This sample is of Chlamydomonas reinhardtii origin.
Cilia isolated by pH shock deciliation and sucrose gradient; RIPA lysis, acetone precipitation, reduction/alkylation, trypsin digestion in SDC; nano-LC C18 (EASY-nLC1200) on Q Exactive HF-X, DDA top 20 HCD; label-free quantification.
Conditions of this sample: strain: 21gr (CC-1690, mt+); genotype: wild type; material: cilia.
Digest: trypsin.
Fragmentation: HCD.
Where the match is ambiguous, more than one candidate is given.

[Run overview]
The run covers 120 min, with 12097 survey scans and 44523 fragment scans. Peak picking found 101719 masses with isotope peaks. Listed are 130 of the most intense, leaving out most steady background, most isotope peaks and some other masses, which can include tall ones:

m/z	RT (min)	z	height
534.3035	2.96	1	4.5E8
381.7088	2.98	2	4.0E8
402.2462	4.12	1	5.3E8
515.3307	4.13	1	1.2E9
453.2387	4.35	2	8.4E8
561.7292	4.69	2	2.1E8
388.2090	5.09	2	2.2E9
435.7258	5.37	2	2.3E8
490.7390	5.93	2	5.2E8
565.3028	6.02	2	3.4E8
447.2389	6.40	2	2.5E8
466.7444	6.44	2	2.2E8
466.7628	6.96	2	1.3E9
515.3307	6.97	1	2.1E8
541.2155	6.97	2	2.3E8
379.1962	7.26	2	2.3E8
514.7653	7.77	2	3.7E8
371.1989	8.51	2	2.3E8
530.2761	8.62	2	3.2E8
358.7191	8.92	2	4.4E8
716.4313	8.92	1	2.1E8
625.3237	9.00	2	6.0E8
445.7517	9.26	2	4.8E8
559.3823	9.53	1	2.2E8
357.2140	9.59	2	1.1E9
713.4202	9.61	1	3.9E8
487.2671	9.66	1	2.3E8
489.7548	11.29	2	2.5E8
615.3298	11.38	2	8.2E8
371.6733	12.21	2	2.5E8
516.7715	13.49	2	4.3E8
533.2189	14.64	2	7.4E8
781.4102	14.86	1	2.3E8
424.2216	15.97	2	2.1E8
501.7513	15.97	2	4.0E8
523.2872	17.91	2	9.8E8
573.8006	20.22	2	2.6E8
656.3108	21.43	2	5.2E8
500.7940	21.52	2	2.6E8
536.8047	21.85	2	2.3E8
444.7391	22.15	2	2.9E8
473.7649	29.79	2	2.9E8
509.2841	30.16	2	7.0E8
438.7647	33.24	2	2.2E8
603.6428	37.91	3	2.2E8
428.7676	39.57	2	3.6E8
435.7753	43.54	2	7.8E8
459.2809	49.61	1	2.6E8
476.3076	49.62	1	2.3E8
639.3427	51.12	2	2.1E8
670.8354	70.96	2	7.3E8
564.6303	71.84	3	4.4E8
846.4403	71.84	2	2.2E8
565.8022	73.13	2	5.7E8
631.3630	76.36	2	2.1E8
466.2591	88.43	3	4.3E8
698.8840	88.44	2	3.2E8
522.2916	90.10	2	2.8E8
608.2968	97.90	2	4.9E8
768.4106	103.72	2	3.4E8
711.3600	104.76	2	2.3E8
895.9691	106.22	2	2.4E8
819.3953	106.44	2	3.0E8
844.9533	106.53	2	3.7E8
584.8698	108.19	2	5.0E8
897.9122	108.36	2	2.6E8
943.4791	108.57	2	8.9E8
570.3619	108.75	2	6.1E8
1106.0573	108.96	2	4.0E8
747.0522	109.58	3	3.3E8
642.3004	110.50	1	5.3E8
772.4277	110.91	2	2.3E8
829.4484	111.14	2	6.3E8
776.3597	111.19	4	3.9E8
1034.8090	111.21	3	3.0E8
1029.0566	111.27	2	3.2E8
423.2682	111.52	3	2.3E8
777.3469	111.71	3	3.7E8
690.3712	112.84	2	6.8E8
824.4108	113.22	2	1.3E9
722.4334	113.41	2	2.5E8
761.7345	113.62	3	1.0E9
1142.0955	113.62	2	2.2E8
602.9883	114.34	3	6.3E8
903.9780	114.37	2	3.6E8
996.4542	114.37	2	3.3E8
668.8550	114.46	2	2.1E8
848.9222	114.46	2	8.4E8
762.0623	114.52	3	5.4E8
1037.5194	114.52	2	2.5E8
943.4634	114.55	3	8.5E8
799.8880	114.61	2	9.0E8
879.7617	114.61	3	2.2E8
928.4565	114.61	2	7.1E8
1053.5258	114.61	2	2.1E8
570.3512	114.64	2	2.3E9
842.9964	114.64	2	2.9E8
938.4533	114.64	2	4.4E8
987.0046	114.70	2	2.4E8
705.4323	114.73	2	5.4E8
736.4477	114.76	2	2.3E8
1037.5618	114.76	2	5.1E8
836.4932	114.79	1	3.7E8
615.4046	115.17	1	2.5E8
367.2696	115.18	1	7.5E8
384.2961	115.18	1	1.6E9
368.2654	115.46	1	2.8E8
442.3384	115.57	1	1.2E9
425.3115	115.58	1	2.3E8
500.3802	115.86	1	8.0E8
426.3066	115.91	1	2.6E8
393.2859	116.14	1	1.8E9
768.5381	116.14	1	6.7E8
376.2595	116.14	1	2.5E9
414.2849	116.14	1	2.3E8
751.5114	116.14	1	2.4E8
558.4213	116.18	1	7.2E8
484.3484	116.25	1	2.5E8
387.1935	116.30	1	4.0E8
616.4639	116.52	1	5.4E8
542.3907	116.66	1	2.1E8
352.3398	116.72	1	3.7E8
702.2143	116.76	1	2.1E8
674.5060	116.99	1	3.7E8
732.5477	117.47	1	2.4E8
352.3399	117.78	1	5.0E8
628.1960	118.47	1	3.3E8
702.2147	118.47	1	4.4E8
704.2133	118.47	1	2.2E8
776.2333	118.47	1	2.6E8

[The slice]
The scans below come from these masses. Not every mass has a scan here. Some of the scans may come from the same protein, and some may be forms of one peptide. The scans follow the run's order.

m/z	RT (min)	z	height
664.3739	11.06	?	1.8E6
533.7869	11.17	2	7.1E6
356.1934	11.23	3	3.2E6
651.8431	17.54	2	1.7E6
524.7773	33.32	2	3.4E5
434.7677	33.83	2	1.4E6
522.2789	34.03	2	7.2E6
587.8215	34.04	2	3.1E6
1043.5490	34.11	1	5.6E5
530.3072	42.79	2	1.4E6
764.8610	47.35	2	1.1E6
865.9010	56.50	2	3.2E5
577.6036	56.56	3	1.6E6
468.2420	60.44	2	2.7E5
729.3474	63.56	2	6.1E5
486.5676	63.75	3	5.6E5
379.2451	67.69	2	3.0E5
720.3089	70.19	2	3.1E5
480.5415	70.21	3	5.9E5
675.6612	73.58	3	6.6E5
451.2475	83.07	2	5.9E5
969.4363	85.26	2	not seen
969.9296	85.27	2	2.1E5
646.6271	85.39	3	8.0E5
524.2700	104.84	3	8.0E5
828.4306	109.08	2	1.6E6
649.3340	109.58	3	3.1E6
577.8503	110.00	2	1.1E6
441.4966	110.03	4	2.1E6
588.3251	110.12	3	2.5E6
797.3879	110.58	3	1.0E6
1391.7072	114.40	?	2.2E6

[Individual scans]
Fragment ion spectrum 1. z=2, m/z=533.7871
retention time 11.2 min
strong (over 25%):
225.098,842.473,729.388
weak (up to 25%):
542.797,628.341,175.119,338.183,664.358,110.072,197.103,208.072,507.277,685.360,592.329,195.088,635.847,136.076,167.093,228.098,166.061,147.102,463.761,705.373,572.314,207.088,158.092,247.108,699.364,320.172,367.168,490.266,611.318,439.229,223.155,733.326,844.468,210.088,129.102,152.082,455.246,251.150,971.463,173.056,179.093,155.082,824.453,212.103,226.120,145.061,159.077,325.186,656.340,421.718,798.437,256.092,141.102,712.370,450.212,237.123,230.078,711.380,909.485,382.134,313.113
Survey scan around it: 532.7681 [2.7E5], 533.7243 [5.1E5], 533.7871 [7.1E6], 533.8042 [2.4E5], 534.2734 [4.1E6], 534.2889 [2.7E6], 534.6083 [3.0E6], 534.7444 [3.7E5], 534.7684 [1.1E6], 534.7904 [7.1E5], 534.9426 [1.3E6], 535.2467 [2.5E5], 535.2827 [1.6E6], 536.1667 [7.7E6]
Shortlist:
1. SHITPNLER	very strong
Source protein: Uncharacterized protein (CHLRE_14g617250v5, A8HNU2)
Assigned peaks: 110.072 -> imm(H) | 158.092 -> y1-NH3 | 175.119 -> y1 | 197.103 -> a2 | 207.088 -> b2-H2O | 212.103 -> internal PN | 223.155 -> internal HI-CO | 225.098 -> b2 | 251.150 -> internal HI | 320.172 -> b3-H2O | 325.186 -> internal PNL | 338.183 -> b3 | 439.229 -> b4 | 490.266 -> y8++ | 611.318 -> y5-NH3 | 628.341 -> y5 | 711.380 -> y6-H2O | 729.388 -> y6 | 842.473 -> y7

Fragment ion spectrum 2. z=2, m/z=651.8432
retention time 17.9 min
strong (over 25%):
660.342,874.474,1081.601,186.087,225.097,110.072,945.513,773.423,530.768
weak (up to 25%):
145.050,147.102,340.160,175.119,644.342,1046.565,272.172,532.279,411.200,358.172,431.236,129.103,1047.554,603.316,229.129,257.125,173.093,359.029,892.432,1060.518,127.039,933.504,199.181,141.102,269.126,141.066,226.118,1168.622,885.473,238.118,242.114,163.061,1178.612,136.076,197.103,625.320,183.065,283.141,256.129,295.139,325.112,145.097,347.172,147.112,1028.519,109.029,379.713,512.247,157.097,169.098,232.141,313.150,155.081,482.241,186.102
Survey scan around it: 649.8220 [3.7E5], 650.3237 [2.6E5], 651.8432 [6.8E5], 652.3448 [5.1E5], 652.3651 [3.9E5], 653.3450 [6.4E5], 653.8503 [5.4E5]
Shortlist:
1. GGAATATLGATGAAGR	very strong
Source protein: Uncharacterized protein (CHLRE_14g617250v5, A8HNU2)
Assigned peaks: 145.097 -> internal AT-CO | 155.081 -> internal AT-H2O | 173.093 -> internal AT | 175.119 -> y1 | 186.087 -> b3 | 229.129 -> a4 | 232.141 -> y2 | 257.125 -> b4 | 340.160 -> b5-H2O | 358.172 -> b5 | 411.200 -> b6-H2O | 431.236 -> y5 | 512.247 -> b7-H2O | 532.279 -> y6 | 603.316 -> y7 | 660.342 -> y8 | 773.423 -> y9 | 874.474 -> y10 | 945.513 -> y11 | 1046.565 -> y12

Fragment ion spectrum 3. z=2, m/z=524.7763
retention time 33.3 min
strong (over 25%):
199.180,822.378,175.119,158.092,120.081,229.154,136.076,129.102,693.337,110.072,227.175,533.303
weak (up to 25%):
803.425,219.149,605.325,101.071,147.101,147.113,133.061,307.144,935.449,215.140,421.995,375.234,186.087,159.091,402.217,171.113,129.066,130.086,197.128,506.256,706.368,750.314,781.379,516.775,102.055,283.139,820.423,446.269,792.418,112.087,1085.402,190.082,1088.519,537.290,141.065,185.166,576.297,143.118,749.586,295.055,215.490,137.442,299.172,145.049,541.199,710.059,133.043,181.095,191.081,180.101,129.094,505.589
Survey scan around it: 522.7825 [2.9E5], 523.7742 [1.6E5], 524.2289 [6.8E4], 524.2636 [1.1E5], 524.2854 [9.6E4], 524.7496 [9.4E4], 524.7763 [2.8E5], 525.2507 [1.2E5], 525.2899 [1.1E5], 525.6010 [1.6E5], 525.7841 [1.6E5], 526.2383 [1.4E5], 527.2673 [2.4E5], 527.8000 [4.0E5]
Shortlist:
1. LLEC(+57.02)SASLR	very strong
Source protein: TIR domain-containing protein (CHLRE_02g103800v5, A0A2K3E2G5)
Assigned peaks: 102.055 -> imm(E) | 112.087 -> imm(R-NH3) | 133.043 -> imm(C(cam)) | 158.092 -> y1-NH3 | 175.119 -> y1 | 199.180 -> a2 | 227.175 -> b2 | 375.234 -> y3 | 446.269 -> y4 | 533.303 -> y5 | 693.337 -> y6 | 822.378 -> y7

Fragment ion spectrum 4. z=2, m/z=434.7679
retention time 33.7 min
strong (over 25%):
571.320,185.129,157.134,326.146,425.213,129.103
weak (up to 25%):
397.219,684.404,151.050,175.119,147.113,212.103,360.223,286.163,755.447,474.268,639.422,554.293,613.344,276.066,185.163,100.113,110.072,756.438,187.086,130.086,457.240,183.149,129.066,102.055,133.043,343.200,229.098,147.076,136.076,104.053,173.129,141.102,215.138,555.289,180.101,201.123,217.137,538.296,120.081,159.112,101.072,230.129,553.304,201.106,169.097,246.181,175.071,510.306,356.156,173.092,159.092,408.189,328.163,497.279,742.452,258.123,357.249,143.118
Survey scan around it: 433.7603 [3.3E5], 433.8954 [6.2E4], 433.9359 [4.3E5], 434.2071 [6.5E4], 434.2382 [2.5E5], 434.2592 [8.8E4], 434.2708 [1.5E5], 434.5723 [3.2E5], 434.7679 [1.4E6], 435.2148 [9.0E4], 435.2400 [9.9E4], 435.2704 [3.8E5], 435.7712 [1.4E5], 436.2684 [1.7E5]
Shortlist:
1. IAIPNNVK	very strong
Source protein: Intraflagellar transport protein 121 (CHLRE_11g475000v5, A8JFR3)
Assigned peaks: 129.103 -> y1-H2O | 130.086 -> y1-NH3 | 147.113 -> y1 | 157.134 -> a2 | 185.129 -> b2 | 212.103 -> internal PN | 246.181 -> y2 | 286.163 -> y5++ | 326.146 -> internal PNN | 328.163 -> internal NNV | 343.200 -> y3-NH3 | 360.223 -> y3 | 425.213 -> internal PNNV | 457.240 -> y4-NH3 | 474.268 -> y4 | 554.293 -> y5-NH3 | 571.320 -> y5 | 684.404 -> y6 | 755.447 -> y7

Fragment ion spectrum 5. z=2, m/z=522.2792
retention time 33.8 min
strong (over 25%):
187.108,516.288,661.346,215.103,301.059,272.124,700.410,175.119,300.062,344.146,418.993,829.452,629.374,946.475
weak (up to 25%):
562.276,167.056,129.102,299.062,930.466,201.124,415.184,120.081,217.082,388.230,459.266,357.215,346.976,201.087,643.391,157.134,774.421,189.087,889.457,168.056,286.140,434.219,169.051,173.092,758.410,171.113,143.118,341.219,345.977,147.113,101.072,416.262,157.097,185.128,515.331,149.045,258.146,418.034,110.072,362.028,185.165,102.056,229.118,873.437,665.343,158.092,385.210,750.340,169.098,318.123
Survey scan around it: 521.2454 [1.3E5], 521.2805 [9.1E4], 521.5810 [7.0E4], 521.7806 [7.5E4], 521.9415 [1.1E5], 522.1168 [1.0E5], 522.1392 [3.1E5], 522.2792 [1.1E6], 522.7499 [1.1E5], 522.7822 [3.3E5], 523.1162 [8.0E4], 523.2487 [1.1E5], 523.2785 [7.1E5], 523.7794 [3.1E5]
Shortlist:
1. IGDDGAVALGR	strong
Source protein: TIR domain-containing protein (CHLRE_02g103800v5, A0A2K3E2G5)
Assigned peaks: 143.118 -> a2 | 158.092 -> y1-NH3 | 171.113 -> b2 | 175.119 -> y1 | 258.146 -> a3 | 286.140 -> b3 | 416.262 -> y4 | 515.331 -> y5 | 643.391 -> y7 | 758.410 -> y8 | 873.437 -> y9 | 930.466 -> y10
Probably mixed in: DVEALGAAAAR, 2+, precursor 522.28. Ions: 215.103 -> b2 | 344.146 -> b3 | 388.230 -> y4 | 415.184 -> b4 | 459.266 -> y5 | 516.288 -> y6 | 629.374 -> y7 | 700.410 -> y8 | 829.452 -> y9

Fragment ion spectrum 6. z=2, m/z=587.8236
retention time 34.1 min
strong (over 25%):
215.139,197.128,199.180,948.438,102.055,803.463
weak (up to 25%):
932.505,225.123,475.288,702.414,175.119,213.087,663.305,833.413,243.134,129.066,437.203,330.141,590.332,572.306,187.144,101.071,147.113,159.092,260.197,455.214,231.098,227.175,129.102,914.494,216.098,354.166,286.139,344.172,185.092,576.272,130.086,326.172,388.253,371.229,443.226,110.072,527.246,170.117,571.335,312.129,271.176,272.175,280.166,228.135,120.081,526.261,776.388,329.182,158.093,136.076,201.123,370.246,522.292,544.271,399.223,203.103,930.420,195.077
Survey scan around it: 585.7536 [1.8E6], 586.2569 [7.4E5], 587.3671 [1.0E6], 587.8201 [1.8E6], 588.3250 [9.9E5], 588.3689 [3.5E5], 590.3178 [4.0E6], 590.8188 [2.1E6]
Shortlist:
1. EIETINSQIK	very strong
Source protein: Uncharacterized protein (CHLRE_14g617250v5, A8HNU2)
Assigned peaks: 101.071 -> imm(Q) | 102.055 -> a1 | 129.102 -> y1-H2O | 130.086 -> y1-NH3 | 147.113 -> y1 | 203.103 -> internal ET-CO | 213.087 -> internal ET-H2O | 215.139 -> a2 | 216.098 -> internal SQ | 225.123 -> b2-H2O | 228.135 -> internal IN | 231.098 -> internal ET | 243.134 -> b2 | 260.197 -> y2 | 312.129 -> internal NSQ-H2O | 329.182 -> internal TIN | 330.141 -> internal NSQ | 354.166 -> b3-H2O | 370.246 -> y3-H2O | 371.229 -> y3-NH3 | 388.253 -> y3 | 443.226 -> internal INSQ | 455.214 -> b4-H2O | 475.288 -> y4 | 572.306 -> y5-NH3 | 702.414 -> y6 | 803.463 -> y7 | 914.494 -> y8-H2O | 932.505 -> y8

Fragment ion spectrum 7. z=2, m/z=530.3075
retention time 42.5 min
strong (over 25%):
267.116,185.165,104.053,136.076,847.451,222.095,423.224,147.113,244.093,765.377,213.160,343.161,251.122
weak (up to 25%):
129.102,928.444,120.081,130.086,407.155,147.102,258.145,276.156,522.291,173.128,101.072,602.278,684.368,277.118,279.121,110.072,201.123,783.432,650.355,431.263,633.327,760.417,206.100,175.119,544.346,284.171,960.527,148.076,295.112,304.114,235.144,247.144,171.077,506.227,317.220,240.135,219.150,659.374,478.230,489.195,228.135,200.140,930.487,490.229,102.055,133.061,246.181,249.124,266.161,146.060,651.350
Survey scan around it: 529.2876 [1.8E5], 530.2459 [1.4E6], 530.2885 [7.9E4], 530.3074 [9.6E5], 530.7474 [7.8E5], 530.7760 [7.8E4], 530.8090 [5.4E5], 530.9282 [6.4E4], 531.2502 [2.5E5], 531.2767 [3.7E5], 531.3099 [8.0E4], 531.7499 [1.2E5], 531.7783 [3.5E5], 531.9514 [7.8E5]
Shortlist:
1. VLSTDINAVK	very strong
Source protein: Intraflagellar transport protein 121 (CHLRE_11g475000v5, A8JFR3)
Assigned peaks: 129.102 -> y1-H2O | 130.086 -> y1-NH3 | 147.113 -> y1 | 185.165 -> a2 | 213.160 -> b2 | 246.181 -> y2 | 304.114 -> internal STD | 317.220 -> y3 | 343.161 -> internal DIN | 431.263 -> y4 | 544.346 -> y5 | 659.374 -> y6 | 760.417 -> y7 | 847.451 -> y8 | 960.527 -> y9

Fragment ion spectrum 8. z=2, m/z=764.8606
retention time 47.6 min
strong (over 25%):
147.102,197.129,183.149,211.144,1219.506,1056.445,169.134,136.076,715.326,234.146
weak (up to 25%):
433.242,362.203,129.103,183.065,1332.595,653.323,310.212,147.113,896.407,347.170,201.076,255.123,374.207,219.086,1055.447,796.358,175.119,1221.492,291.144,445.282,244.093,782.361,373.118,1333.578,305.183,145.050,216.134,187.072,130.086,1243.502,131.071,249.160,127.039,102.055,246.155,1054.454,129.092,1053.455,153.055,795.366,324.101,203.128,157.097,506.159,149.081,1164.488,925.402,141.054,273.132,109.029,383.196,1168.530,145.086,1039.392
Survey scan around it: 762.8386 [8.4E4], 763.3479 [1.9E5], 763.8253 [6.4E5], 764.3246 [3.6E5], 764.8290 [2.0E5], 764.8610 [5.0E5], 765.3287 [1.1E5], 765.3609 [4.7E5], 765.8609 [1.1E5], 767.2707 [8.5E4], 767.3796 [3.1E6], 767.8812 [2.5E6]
Shortlist:
1. VPLYC(+57.02)NEGYAGASK	very strong
Source protein: Intraflagellar transport protein 121 (CHLRE_11g475000v5, A8JFR3)
Assigned peaks: 102.055 -> imm(E) | 129.103 -> y1-H2O | 130.086 -> y1-NH3 | 136.076 -> imm(Y) | 147.113 -> y1 | 169.134 -> a2 | 183.149 -> internal PL-CO | 187.072 -> internal EG | 197.129 -> b2 | 211.144 -> internal PL | 216.134 -> y2-H2O | 234.146 -> y2 | 244.093 -> internal NE | 305.183 -> y3 | 310.212 -> b3 | 324.101 -> internal YC(+57.02) | 362.203 -> y4 | 374.207 -> internal PLY | 433.242 -> y5 | 653.323 -> y7 | 715.326 -> y13++ | 782.361 -> y8 | 896.407 -> y9 | 1056.445 -> y10 | 1219.506 -> y11 | 1332.595 -> y12

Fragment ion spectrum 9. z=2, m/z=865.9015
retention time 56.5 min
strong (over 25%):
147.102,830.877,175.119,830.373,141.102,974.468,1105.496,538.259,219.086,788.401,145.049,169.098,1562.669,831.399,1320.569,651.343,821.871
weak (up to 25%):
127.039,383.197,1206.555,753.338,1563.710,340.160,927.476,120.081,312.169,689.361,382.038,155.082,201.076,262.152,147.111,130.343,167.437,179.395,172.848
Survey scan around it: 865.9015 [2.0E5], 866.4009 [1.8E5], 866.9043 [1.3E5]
Shortlist:
1. APGGGANTMGEHLSFER	very strong
Source protein: Intraflagellar transport protein 121 (CHLRE_11g475000v5, A8JFR3)
Assigned peaks: 120.081 -> imm(F) | 141.102 -> a2 | 155.082 -> internal PG | 169.098 -> b2 | 175.119 -> y1 | 340.160 -> b5 | 538.259 -> y4 | 651.343 -> y5 | 753.338 -> y14++ | 788.401 -> y6 | 821.871 -> y16-NH3++ | 830.373 -> y16++ | 830.877 -> y16++ M+1 | 974.468 -> y8 | 1105.496 -> y9 | 1206.555 -> y10

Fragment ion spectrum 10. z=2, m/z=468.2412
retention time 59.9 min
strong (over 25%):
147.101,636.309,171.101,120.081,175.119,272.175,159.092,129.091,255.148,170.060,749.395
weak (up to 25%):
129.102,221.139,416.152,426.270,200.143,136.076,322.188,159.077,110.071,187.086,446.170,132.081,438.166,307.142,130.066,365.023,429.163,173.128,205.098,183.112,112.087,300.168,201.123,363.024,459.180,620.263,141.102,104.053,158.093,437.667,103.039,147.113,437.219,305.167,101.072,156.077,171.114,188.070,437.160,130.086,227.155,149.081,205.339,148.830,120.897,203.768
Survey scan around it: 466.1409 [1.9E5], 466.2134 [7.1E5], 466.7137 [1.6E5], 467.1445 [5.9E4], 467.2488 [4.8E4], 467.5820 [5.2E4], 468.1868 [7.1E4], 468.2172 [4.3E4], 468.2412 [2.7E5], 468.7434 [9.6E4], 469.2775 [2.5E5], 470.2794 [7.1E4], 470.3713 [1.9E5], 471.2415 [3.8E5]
Shortlist:
1. WIAQFDR	weak
Source protein: TIR domain-containing protein (CHLRE_02g103800v5, A0A2K3E2G5), if the peptide is right
Assigned peaks: 101.072 -> imm(Q) | 112.087 -> imm(R-NH3) | 120.081 -> imm(F) | 158.093 -> y1-NH3 | 159.092 -> imm(W) | 175.119 -> y1 | 272.175 -> a2 | 300.168 -> b2 | 437.219 -> y3 | 636.309 -> y5 | 749.395 -> y6

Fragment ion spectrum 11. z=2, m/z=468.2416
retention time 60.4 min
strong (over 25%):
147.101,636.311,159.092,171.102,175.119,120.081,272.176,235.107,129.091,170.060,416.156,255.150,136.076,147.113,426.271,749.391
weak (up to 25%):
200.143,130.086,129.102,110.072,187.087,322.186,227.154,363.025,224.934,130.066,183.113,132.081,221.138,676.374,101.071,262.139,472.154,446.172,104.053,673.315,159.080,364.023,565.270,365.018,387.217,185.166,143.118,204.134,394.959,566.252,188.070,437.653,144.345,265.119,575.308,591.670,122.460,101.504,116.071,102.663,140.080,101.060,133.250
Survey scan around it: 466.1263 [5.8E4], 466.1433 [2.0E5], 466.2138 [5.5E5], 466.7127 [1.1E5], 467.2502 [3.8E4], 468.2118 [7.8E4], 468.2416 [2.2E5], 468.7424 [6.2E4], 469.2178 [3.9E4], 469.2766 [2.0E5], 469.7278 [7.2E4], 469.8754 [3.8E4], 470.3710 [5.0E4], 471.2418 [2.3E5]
Shortlist:
1. WIAQFDR	moderate
Source protein: TIR domain-containing protein (CHLRE_02g103800v5, A0A2K3E2G5), if the peptide is right
Assigned peaks: 101.071 -> imm(Q) | 120.081 -> imm(F) | 159.092 -> imm(W) | 175.119 -> y1 | 272.176 -> a2 | 565.270 -> y4 | 636.311 -> y5 | 749.391 -> y6

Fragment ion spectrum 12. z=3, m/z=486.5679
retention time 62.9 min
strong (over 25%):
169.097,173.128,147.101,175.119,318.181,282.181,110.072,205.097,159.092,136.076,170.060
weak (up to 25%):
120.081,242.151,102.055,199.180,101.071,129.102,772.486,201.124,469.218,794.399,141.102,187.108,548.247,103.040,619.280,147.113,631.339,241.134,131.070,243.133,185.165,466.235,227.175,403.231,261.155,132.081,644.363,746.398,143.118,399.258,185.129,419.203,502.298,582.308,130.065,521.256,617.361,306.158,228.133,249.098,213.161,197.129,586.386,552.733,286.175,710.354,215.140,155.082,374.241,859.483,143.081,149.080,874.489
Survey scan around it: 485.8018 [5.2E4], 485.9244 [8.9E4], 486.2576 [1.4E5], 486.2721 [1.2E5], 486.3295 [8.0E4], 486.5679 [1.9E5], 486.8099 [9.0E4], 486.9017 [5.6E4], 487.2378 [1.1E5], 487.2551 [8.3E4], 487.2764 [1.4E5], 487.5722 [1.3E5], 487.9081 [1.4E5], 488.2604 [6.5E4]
Shortlist:
1. RFDEAEQLYMR	very strong
Source protein: Intraflagellar transport protein 121 (CHLRE_11g475000v5, A8JFR3)
Assigned peaks: 101.071 -> imm(Q) | 102.055 -> imm(E) | 120.081 -> imm(F) | 136.076 -> imm(Y) | 175.119 -> y1 | 306.158 -> y2 | 419.203 -> b3 | 469.218 -> y3 | 548.247 -> b4 | 582.308 -> y4 | 619.280 -> b5 | 710.354 -> y5

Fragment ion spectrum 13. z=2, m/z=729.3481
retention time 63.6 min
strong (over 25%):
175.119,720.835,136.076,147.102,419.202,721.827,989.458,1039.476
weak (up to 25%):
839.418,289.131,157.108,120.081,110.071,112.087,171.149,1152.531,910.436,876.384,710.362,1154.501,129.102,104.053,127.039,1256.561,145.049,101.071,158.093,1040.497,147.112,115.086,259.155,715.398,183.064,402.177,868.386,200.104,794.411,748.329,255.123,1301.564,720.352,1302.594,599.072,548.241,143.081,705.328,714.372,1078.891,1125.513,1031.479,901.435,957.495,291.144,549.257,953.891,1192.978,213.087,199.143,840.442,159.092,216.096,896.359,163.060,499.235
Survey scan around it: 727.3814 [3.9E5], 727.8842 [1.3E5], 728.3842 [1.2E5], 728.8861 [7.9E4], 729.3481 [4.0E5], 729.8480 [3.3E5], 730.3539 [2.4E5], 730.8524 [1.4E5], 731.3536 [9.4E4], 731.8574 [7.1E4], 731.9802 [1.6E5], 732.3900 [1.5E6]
The same neutral mass as scan 12, at another charge. Shared peaks include that scan's b3, b4, y1 and y5.
Shortlist:
1. RFDEAEQLYMR	very strong
Source protein: Intraflagellar transport protein 121 (CHLRE_11g475000v5, A8JFR3)
Assigned peaks: 101.071 -> imm(Q) | 104.053 -> imm(M) | 112.087 -> imm(R-NH3) | 120.081 -> imm(F) | 136.076 -> imm(Y) | 157.108 -> y1-H2O | 158.093 -> y1-NH3 | 175.119 -> y1 | 289.131 -> y2-NH3 | 402.177 -> b3-NH3 | 419.202 -> b3 | 548.241 -> b4 | 710.362 -> y5 | 720.352 -> parent-H2O++ | 720.835 -> parent-NH3++ | 748.329 -> b6 | 839.418 -> y6 | 876.384 -> b7 | 910.436 -> y7 | 989.458 -> b8 | 1039.476 -> y8 | 1152.531 -> b9 | 1154.501 -> y9 | 1301.564 -> y10

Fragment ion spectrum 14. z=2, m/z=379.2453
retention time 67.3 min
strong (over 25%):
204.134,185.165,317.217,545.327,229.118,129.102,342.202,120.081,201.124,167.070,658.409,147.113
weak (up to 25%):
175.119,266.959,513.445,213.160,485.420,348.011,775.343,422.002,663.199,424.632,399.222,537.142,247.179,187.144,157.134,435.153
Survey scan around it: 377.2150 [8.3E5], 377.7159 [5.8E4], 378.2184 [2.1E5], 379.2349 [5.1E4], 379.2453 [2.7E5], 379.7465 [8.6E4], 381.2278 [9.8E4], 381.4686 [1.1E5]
Shortlist:
1. VLDLLGK	strong
Source protein: TIR domain-containing protein (CHLRE_02g103800v5, A0A2K3E2G5)
Assigned peaks: 129.102 -> y1-H2O | 147.113 -> y1 | 185.165 -> a2 | 201.124 -> internal LD-CO | 204.134 -> y2 | 213.160 -> b2 | 229.118 -> internal LD | 317.217 -> y3 | 342.202 -> internal LDL | 399.222 -> internal DLLG | 545.327 -> y5 | 658.409 -> y6

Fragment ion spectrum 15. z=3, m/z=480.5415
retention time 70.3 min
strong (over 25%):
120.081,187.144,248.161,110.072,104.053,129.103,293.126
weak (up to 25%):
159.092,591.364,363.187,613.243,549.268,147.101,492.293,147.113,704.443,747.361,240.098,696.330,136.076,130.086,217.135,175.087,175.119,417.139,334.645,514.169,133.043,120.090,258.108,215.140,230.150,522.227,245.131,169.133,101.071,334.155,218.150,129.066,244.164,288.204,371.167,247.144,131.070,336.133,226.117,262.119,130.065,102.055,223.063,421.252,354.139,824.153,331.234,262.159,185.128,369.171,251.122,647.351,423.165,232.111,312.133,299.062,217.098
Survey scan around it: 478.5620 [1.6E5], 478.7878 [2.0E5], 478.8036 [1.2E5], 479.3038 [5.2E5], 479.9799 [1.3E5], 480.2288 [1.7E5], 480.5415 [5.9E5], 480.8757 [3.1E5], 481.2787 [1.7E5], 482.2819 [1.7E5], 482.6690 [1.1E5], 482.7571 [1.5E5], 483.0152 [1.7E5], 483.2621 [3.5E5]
Shortlist:
1. SEHC(+57.02)VMFWDTK	very strong
Source protein: Intraflagellar transport protein 121 (CHLRE_11g475000v5, A8JFR3)
Assigned peaks: 102.055 -> imm(E) | 104.053 -> imm(M) | 110.072 -> imm(H) | 120.081 -> imm(F) | 129.103 -> y1-H2O | 130.086 -> y1-NH3 | 133.043 -> imm(C(cam)) | 147.113 -> y1 | 159.092 -> imm(W) | 230.150 -> y2-H2O | 248.161 -> y2 | 334.155 -> internal FW | 336.133 -> b3-H2O | 354.139 -> b3 | 363.187 -> y3 | 514.169 -> b4 | 549.268 -> y4 | 613.243 -> b5 | 696.330 -> y5

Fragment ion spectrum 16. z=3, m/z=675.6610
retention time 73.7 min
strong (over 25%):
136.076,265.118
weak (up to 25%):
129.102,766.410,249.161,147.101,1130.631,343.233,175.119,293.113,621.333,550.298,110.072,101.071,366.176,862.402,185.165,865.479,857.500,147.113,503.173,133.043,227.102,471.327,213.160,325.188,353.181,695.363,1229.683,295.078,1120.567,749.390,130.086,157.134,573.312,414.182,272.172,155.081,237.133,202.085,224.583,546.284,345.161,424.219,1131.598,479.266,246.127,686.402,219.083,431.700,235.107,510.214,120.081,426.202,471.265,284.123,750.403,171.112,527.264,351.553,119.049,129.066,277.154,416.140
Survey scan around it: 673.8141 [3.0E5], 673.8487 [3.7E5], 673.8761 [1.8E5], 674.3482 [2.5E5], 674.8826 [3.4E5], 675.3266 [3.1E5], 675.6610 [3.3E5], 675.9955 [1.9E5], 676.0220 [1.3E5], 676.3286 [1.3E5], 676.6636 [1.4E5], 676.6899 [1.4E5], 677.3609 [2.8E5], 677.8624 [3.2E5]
Shortlist:
1. YESDDNAVC(+57.02)IDTGIKPVK via the M+1 peak	strong
Source protein: Intraflagellar transport protein 121 (CHLRE_11g475000v5, A8JFR3)
Assigned peaks: 129.102 -> y1-H2O | 130.086 -> y1-NH3 | 133.043 -> imm(C(cam)) | 136.076 -> imm(Y) | 147.113 -> y1 | 265.118 -> a2 | 293.113 -> b2 | 343.233 -> y3 | 416.140 -> internal DDNA | 471.327 -> y4 | 857.500 -> y8 | 1130.631 -> y10 | 1229.683 -> y11

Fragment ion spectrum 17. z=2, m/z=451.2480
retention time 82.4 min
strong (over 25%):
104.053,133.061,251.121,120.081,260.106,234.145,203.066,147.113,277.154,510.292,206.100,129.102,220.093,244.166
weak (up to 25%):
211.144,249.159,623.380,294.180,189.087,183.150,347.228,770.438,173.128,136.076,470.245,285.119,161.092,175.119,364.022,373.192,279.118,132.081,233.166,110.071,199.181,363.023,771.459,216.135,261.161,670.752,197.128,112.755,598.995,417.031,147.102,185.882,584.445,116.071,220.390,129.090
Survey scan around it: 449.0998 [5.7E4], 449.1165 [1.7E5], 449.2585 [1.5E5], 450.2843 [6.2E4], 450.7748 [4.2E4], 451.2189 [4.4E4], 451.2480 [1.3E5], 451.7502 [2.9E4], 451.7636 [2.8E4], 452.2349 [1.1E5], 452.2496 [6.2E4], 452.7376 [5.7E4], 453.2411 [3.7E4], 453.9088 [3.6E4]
Shortlist:
1. MFIYLSK	very strong
Source protein: Intraflagellar transport protein 121 (CHLRE_11g475000v5, A8JFR3)
Assigned peaks: 104.053 -> imm(M) | 120.081 -> imm(F) | 129.102 -> y1-H2O | 136.076 -> imm(Y) | 147.113 -> y1 | 216.135 -> y2-H2O | 234.145 -> y2 | 251.121 -> a2 | 279.118 -> b2 | 347.228 -> y3 | 510.292 -> y4 | 623.380 -> y5 | 770.438 -> y6

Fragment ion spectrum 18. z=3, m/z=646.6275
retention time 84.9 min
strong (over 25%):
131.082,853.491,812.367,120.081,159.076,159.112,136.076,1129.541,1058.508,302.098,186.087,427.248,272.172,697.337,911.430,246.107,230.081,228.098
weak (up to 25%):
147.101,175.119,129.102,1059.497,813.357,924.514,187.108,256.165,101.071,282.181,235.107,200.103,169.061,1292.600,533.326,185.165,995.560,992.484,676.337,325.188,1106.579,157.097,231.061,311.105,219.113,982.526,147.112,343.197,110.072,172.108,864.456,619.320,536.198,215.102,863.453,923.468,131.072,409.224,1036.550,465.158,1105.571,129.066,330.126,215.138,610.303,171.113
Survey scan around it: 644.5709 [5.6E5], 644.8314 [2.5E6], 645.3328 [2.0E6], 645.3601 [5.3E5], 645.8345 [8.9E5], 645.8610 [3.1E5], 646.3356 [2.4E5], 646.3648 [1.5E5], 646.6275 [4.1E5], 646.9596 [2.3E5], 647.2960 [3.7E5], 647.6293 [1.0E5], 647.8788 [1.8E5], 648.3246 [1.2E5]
Shortlist:
1. SASVDDAYAFVDSNSHPR	very strong
Source protein: Intraflagellar transport protein 121 (CHLRE_11g475000v5, A8JFR3)
Assigned peaks: 110.072 -> imm(H) | 120.081 -> imm(F) | 131.082 -> a2 | 136.076 -> imm(Y) | 159.076 -> b2 | 159.112 -> internal SV-CO | 175.119 -> y1 | 187.108 -> internal SV | 215.102 -> internal VD | 219.113 -> internal AF | 228.098 -> b3-H2O | 231.061 -> internal DD | 235.107 -> internal AY | 246.107 -> b3 | 272.172 -> y2 | 302.098 -> internal DDA | 409.224 -> y3 | 465.158 -> internal DDAY | 610.303 -> y5 | 697.337 -> y6 | 812.367 -> y7 | 911.430 -> y8 | 1058.508 -> y9 | 1129.541 -> y10 | 1292.600 -> y11

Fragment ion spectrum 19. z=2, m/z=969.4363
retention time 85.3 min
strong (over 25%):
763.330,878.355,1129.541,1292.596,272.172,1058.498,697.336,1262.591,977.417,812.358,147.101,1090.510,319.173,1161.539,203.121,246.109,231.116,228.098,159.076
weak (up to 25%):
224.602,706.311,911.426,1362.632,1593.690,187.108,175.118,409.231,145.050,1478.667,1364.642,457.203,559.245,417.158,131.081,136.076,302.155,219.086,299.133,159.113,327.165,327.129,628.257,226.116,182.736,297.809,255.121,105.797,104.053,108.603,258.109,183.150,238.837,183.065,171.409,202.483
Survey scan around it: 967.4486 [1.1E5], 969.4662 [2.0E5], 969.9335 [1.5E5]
The same neutral mass as scan 18, at another charge and at about the same time. Shared peaks include that scan's y2, y3, y6, y7, y8, y9, y10 and y11.
Shortlist:
1. SASVDDAYAFVDSNSHPR	very strong
Source protein: Intraflagellar transport protein 121 (CHLRE_11g475000v5, A8JFR3)
Assigned peaks: 131.081 -> a2 | 136.076 -> imm(Y) | 159.076 -> b2 | 159.113 -> internal SV-CO | 175.118 -> y1 | 187.108 -> internal SV | 228.098 -> b3-H2O | 246.109 -> b3 | 272.172 -> y2 | 327.165 -> b4-H2O | 409.231 -> y3 | 417.158 -> internal SVDD | 628.257 -> b7-H2O | 697.336 -> y6 | 812.358 -> y7 | 911.426 -> y8 | 1058.498 -> y9 | 1129.541 -> y10 | 1292.596 -> y11 | 1478.667 -> y13 | 1593.690 -> y14

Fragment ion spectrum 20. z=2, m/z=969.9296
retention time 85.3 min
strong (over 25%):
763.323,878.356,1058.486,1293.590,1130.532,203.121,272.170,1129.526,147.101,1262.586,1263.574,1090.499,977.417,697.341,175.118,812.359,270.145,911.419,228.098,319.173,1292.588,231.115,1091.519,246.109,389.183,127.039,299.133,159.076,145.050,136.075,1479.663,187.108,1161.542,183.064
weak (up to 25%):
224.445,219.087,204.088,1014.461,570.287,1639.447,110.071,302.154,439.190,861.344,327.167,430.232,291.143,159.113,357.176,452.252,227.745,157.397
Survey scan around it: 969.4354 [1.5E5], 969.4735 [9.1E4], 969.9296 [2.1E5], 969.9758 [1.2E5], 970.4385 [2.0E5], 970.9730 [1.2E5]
Shortlist: unknown

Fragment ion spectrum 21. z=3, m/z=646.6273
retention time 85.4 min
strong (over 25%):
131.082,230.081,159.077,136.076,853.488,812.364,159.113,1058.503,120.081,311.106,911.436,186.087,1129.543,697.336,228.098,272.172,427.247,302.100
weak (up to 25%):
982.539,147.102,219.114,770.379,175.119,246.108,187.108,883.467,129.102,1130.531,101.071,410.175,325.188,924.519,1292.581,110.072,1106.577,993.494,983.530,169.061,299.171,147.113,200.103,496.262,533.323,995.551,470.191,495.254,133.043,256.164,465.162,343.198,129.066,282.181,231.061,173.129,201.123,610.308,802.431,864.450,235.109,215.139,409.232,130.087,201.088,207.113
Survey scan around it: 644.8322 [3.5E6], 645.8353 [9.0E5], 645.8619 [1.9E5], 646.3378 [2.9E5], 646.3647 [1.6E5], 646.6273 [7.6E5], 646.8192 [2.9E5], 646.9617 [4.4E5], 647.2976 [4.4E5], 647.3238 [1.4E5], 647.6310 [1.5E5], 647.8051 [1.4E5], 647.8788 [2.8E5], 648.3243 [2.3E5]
The same precursor as scan 18. Shared peaks include scan 18's y2, y3, y5, y6, y7, y8, y9 and y10.
Shortlist:
1. SASVDDAYAFVDSNSHPR	very strong
Source protein: Intraflagellar transport protein 121 (CHLRE_11g475000v5, A8JFR3)
Assigned peaks: 110.072 -> imm(H) | 120.081 -> imm(F) | 131.082 -> a2 | 136.076 -> imm(Y) | 159.077 -> b2 | 159.113 -> internal SV-CO | 175.119 -> y1 | 187.108 -> internal SV | 207.113 -> internal AY-CO | 219.114 -> internal AF | 228.098 -> b3-H2O | 231.061 -> internal DD | 235.109 -> internal AY | 246.108 -> b3 | 272.172 -> y2 | 302.100 -> internal DDA | 409.232 -> y3 | 465.162 -> internal DDAY | 496.262 -> y4 | 610.308 -> y5 | 697.336 -> y6 | 812.364 -> y7 | 911.436 -> y8 | 1058.503 -> y9 | 1129.543 -> y10

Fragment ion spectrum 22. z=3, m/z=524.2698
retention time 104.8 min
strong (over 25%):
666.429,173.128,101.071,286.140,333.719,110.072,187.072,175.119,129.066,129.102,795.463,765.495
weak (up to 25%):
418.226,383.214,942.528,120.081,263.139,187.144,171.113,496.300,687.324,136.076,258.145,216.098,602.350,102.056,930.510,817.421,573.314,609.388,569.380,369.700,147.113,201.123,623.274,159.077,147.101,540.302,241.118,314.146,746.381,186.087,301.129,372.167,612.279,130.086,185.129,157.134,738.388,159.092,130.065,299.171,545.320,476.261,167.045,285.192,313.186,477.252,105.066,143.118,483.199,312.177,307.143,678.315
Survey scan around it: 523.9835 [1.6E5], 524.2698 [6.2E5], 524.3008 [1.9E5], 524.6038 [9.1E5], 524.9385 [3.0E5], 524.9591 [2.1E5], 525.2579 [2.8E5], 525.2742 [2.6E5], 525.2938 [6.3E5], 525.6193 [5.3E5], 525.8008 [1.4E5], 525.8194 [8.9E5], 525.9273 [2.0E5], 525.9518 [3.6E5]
Shortlist:
1. GAEAYHFWLLAHR	very strong
Source protein: Intraflagellar transport protein 121 (CHLRE_11g475000v5, A8JFR3)
Assigned peaks: 101.071 -> a2 | 102.056 -> imm(E) | 110.072 -> imm(H) | 120.081 -> imm(F) | 129.066 -> b2 | 136.076 -> imm(Y) | 159.092 -> imm(W) | 175.119 -> y1 | 312.177 -> y2 | 372.167 -> internal AYH | 383.214 -> y3 | 496.300 -> y4 | 540.302 -> y8++ | 609.388 -> y5 | 795.463 -> y6 | 942.528 -> y7

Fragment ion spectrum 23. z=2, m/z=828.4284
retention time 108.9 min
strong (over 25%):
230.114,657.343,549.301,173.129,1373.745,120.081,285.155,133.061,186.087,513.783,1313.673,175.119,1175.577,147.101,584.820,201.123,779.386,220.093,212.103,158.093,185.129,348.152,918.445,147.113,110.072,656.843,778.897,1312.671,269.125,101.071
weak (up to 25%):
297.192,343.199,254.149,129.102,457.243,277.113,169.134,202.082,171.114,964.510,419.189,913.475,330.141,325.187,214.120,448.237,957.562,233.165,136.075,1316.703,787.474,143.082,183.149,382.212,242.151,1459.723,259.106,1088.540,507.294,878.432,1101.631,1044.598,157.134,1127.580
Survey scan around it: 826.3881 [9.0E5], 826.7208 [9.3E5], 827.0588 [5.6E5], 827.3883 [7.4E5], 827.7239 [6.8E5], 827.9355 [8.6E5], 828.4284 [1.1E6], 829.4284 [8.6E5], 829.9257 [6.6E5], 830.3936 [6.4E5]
Shortlist:
1. VPGGGISGISWEGNGLR	strong
Source protein: Intraflagellar transport protein 121 (CHLRE_11g475000v5, A8JFR3)
Assigned peaks: 158.093 -> y1-NH3 | 169.134 -> a2 | 175.119 -> y1 | 254.149 -> b3 | 778.897 -> y16++ | 918.445 -> y8 | 1088.540 -> y10 | 1175.577 -> y11 | 1459.723 -> y15

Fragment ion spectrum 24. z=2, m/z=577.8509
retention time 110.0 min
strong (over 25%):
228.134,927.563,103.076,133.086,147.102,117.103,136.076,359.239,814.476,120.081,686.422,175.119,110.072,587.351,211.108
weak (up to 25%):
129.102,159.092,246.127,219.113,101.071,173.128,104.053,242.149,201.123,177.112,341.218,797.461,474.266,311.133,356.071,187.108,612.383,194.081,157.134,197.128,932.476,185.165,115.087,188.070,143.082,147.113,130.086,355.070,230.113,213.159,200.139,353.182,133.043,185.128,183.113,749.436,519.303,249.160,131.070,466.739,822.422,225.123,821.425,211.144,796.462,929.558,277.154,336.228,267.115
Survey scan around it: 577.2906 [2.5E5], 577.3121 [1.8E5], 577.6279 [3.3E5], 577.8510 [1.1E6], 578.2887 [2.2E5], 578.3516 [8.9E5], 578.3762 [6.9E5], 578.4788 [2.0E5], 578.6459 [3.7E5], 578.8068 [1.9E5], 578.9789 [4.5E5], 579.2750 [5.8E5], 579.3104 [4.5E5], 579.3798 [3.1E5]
Shortlist:
1. VQLQVLDLAR	very strong
Source protein: TIR domain-containing protein (CHLRE_02g103800v5, A0A2K3E2G5)
Assigned peaks: 101.071 -> imm(Q) | 175.119 -> y1 | 200.139 -> a2 | 211.108 -> b2-NH3 | 228.134 -> b2 | 341.218 -> b3 | 359.239 -> y3 | 474.266 -> y4 | 519.303 -> y9-H2O++ | 587.351 -> y5 | 686.422 -> y6 | 796.462 -> b7 | 797.461 -> y7-NH3 | 814.476 -> y7 | 927.563 -> y8

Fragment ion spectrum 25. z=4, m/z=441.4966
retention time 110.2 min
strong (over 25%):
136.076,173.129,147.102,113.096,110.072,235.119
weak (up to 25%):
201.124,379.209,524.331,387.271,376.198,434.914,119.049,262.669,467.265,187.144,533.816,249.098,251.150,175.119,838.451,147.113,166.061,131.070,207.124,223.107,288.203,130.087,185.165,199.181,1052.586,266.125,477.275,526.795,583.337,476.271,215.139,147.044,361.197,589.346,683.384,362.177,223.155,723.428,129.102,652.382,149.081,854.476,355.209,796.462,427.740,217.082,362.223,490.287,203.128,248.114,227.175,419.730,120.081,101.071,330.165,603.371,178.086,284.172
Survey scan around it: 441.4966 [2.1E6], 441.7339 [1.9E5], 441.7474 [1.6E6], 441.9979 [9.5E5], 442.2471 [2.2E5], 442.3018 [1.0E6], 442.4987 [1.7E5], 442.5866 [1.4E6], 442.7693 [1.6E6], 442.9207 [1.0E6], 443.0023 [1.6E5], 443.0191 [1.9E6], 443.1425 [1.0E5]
Shortlist:
1. YSLPHLTLDAQHVLR	very strong
Source protein: Intraflagellar transport protein 121 (CHLRE_11g475000v5, A8JFR3)
Assigned peaks: 101.071 -> imm(Q) | 110.072 -> imm(H) | 136.076 -> imm(Y) | 175.119 -> y1 | 223.107 -> a2 | 262.669 -> y4++ | 288.203 -> y2 | 330.165 -> internal TLD | 387.271 -> y3 | 419.730 -> y7++ | 434.914 -> y11+++ | 467.265 -> y12+++ | 476.271 -> y8++ | 524.331 -> y4 | 526.795 -> y9++ | 583.337 -> y10++ | 723.428 -> y6 | 838.451 -> y7 | 1052.586 -> y9

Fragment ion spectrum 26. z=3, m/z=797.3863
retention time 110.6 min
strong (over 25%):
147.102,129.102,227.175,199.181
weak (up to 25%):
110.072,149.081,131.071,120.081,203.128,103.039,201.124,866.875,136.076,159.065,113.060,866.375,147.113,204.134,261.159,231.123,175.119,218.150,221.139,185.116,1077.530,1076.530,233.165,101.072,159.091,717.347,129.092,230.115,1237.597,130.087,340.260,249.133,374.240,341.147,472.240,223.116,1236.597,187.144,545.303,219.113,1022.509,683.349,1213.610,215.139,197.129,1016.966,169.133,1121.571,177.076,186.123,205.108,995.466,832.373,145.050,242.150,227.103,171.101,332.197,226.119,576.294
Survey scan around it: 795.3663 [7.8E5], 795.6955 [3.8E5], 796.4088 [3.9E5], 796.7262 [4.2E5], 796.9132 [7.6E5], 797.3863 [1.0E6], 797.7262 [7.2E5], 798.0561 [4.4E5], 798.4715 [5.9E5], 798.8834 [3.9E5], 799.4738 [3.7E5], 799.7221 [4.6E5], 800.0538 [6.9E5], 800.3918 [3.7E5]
Shortlist:
1. LLLFATPGGEC(+57.02)HVYDGN(+0.98)GNGVAK	moderate
2. LLLFATPGGEC(+57.02)HVYDGNGN(+0.98)GVAK	very weak
Positional isomers that this scan does not fully resolve.
Source protein: Intraflagellar transport protein 121 (CHLRE_11g475000v5, A8JFR3)
Assigned peaks under the best match: 110.072 -> imm(H) | 120.081 -> imm(F) | 129.102 -> y1-H2O | 130.087 -> y1-NH3 | 136.076 -> imm(Y) | 147.113 -> y1 | 199.181 -> a2 | 201.124 -> y2-NH3 | 218.150 -> y2 | 227.175 -> b2 | 332.197 -> internal LFA | 340.260 -> b3 | 341.147 -> internal PGGE | 374.240 -> y4 | 545.303 -> y6 | 717.347 -> y8 | 832.373 -> y9 | 866.375 -> y17++ | 866.875 -> y17++ M+1

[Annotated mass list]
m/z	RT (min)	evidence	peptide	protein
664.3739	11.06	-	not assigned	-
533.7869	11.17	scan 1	SHITPNLER	Uncharacterized protein (A8HNU2)
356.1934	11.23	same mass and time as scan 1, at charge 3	SHITPNLER	Uncharacterized protein (A8HNU2)
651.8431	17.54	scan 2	GGAATATLGATGAAGR	Uncharacterized protein (A8HNU2)
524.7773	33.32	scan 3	LLEC(+57.02)SASLR	TIR domain-containing protein (A0A2K3E2G5)
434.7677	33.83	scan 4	IAIPNNVK	Intraflagellar transport protein 121 (A8JFR3)
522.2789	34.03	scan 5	IGDDGAVALGR	TIR domain-containing protein (A0A2K3E2G5)
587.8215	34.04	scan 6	EIETINSQIK	Uncharacterized protein (A8HNU2)
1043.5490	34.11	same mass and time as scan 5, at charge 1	IGDDGAVALGR	TIR domain-containing protein (A0A2K3E2G5)
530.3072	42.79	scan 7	VLSTDINAVK	Intraflagellar transport protein 121 (A8JFR3)
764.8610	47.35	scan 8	VPLYC(+57.02)NEGYAGASK	Intraflagellar transport protein 121 (A8JFR3)
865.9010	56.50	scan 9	APGGGANTMGEHLSFER	Intraflagellar transport protein 121 (A8JFR3)
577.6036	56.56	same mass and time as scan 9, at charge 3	APGGGANTMGEHLSFER	Intraflagellar transport protein 121 (A8JFR3)
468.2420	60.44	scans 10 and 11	WIAQFDR (uncertain)	TIR domain-containing protein (A0A2K3E2G5), if the peptide is right
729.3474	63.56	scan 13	RFDEAEQLYMR	Intraflagellar transport protein 121 (A8JFR3)
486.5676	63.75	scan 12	RFDEAEQLYMR	Intraflagellar transport protein 121 (A8JFR3)
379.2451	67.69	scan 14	VLDLLGK	TIR domain-containing protein (A0A2K3E2G5)
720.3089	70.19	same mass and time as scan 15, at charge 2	SEHC(+57.02)VMFWDTK	Intraflagellar transport protein 121 (A8JFR3)
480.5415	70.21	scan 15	SEHC(+57.02)VMFWDTK	Intraflagellar transport protein 121 (A8JFR3)
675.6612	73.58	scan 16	YESDDNAVC(+57.02)IDTGIKPVK via the M+1 peak	Intraflagellar transport protein 121 (A8JFR3)
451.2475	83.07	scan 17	MFIYLSK	Intraflagellar transport protein 121 (A8JFR3)
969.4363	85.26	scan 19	SASVDDAYAFVDSNSHPR	Intraflagellar transport protein 121 (A8JFR3)
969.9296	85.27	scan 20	not assigned	-
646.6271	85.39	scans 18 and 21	SASVDDAYAFVDSNSHPR	Intraflagellar transport protein 121 (A8JFR3)
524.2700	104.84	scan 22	GAEAYHFWLLAHR	Intraflagellar transport protein 121 (A8JFR3)
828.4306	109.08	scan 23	VPGGGISGISWEGNGLR	Intraflagellar transport protein 121 (A8JFR3)
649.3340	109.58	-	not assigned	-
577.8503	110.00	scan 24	VQLQVLDLAR	TIR domain-containing protein (A0A2K3E2G5)
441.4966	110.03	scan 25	YSLPHLTLDAQHVLR	Intraflagellar transport protein 121 (A8JFR3)
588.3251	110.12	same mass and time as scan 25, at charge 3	YSLPHLTLDAQHVLR	Intraflagellar transport protein 121 (A8JFR3)
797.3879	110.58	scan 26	LLLFATPGGEC(+57.02)HVYDGN(+0.98)GNGVAK (site uncertain)	Intraflagellar transport protein 121 (A8JFR3)
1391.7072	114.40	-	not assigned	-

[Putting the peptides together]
- Scans 1, 2 and 6: 3 peptides of Uncharacterized protein (CHLRE_14g617250v5, A8HNU2). These scans cover residues 67-85 and 159-174 of its 187 residues.
- Scans 3, 5, 14 and 24: 4 peptides of TIR domain-containing protein (CHLRE_02g103800v5, A0A2K3E2G5). These scans cover residues 519-528, 867-873, 1087-1095 and 1191-1201 of its 1779 residues. Scans 10 and 11 may belong here too.
- Scans 4, 7, 8, 9, 12, 13, 15, 16, 17, 18, 19, 21, 22, 23, 25 and 26: 13 peptides of Intraflagellar transport protein 121 (CHLRE_11g475000v5, A8JFR3). These scans cover residues 1-7, 9-16, 172-208, 243-260, 305-321, 358-368, 453-462, 521-535, 568-584, 671-688, 744-754 and 1026-1038 of its 1224 residues.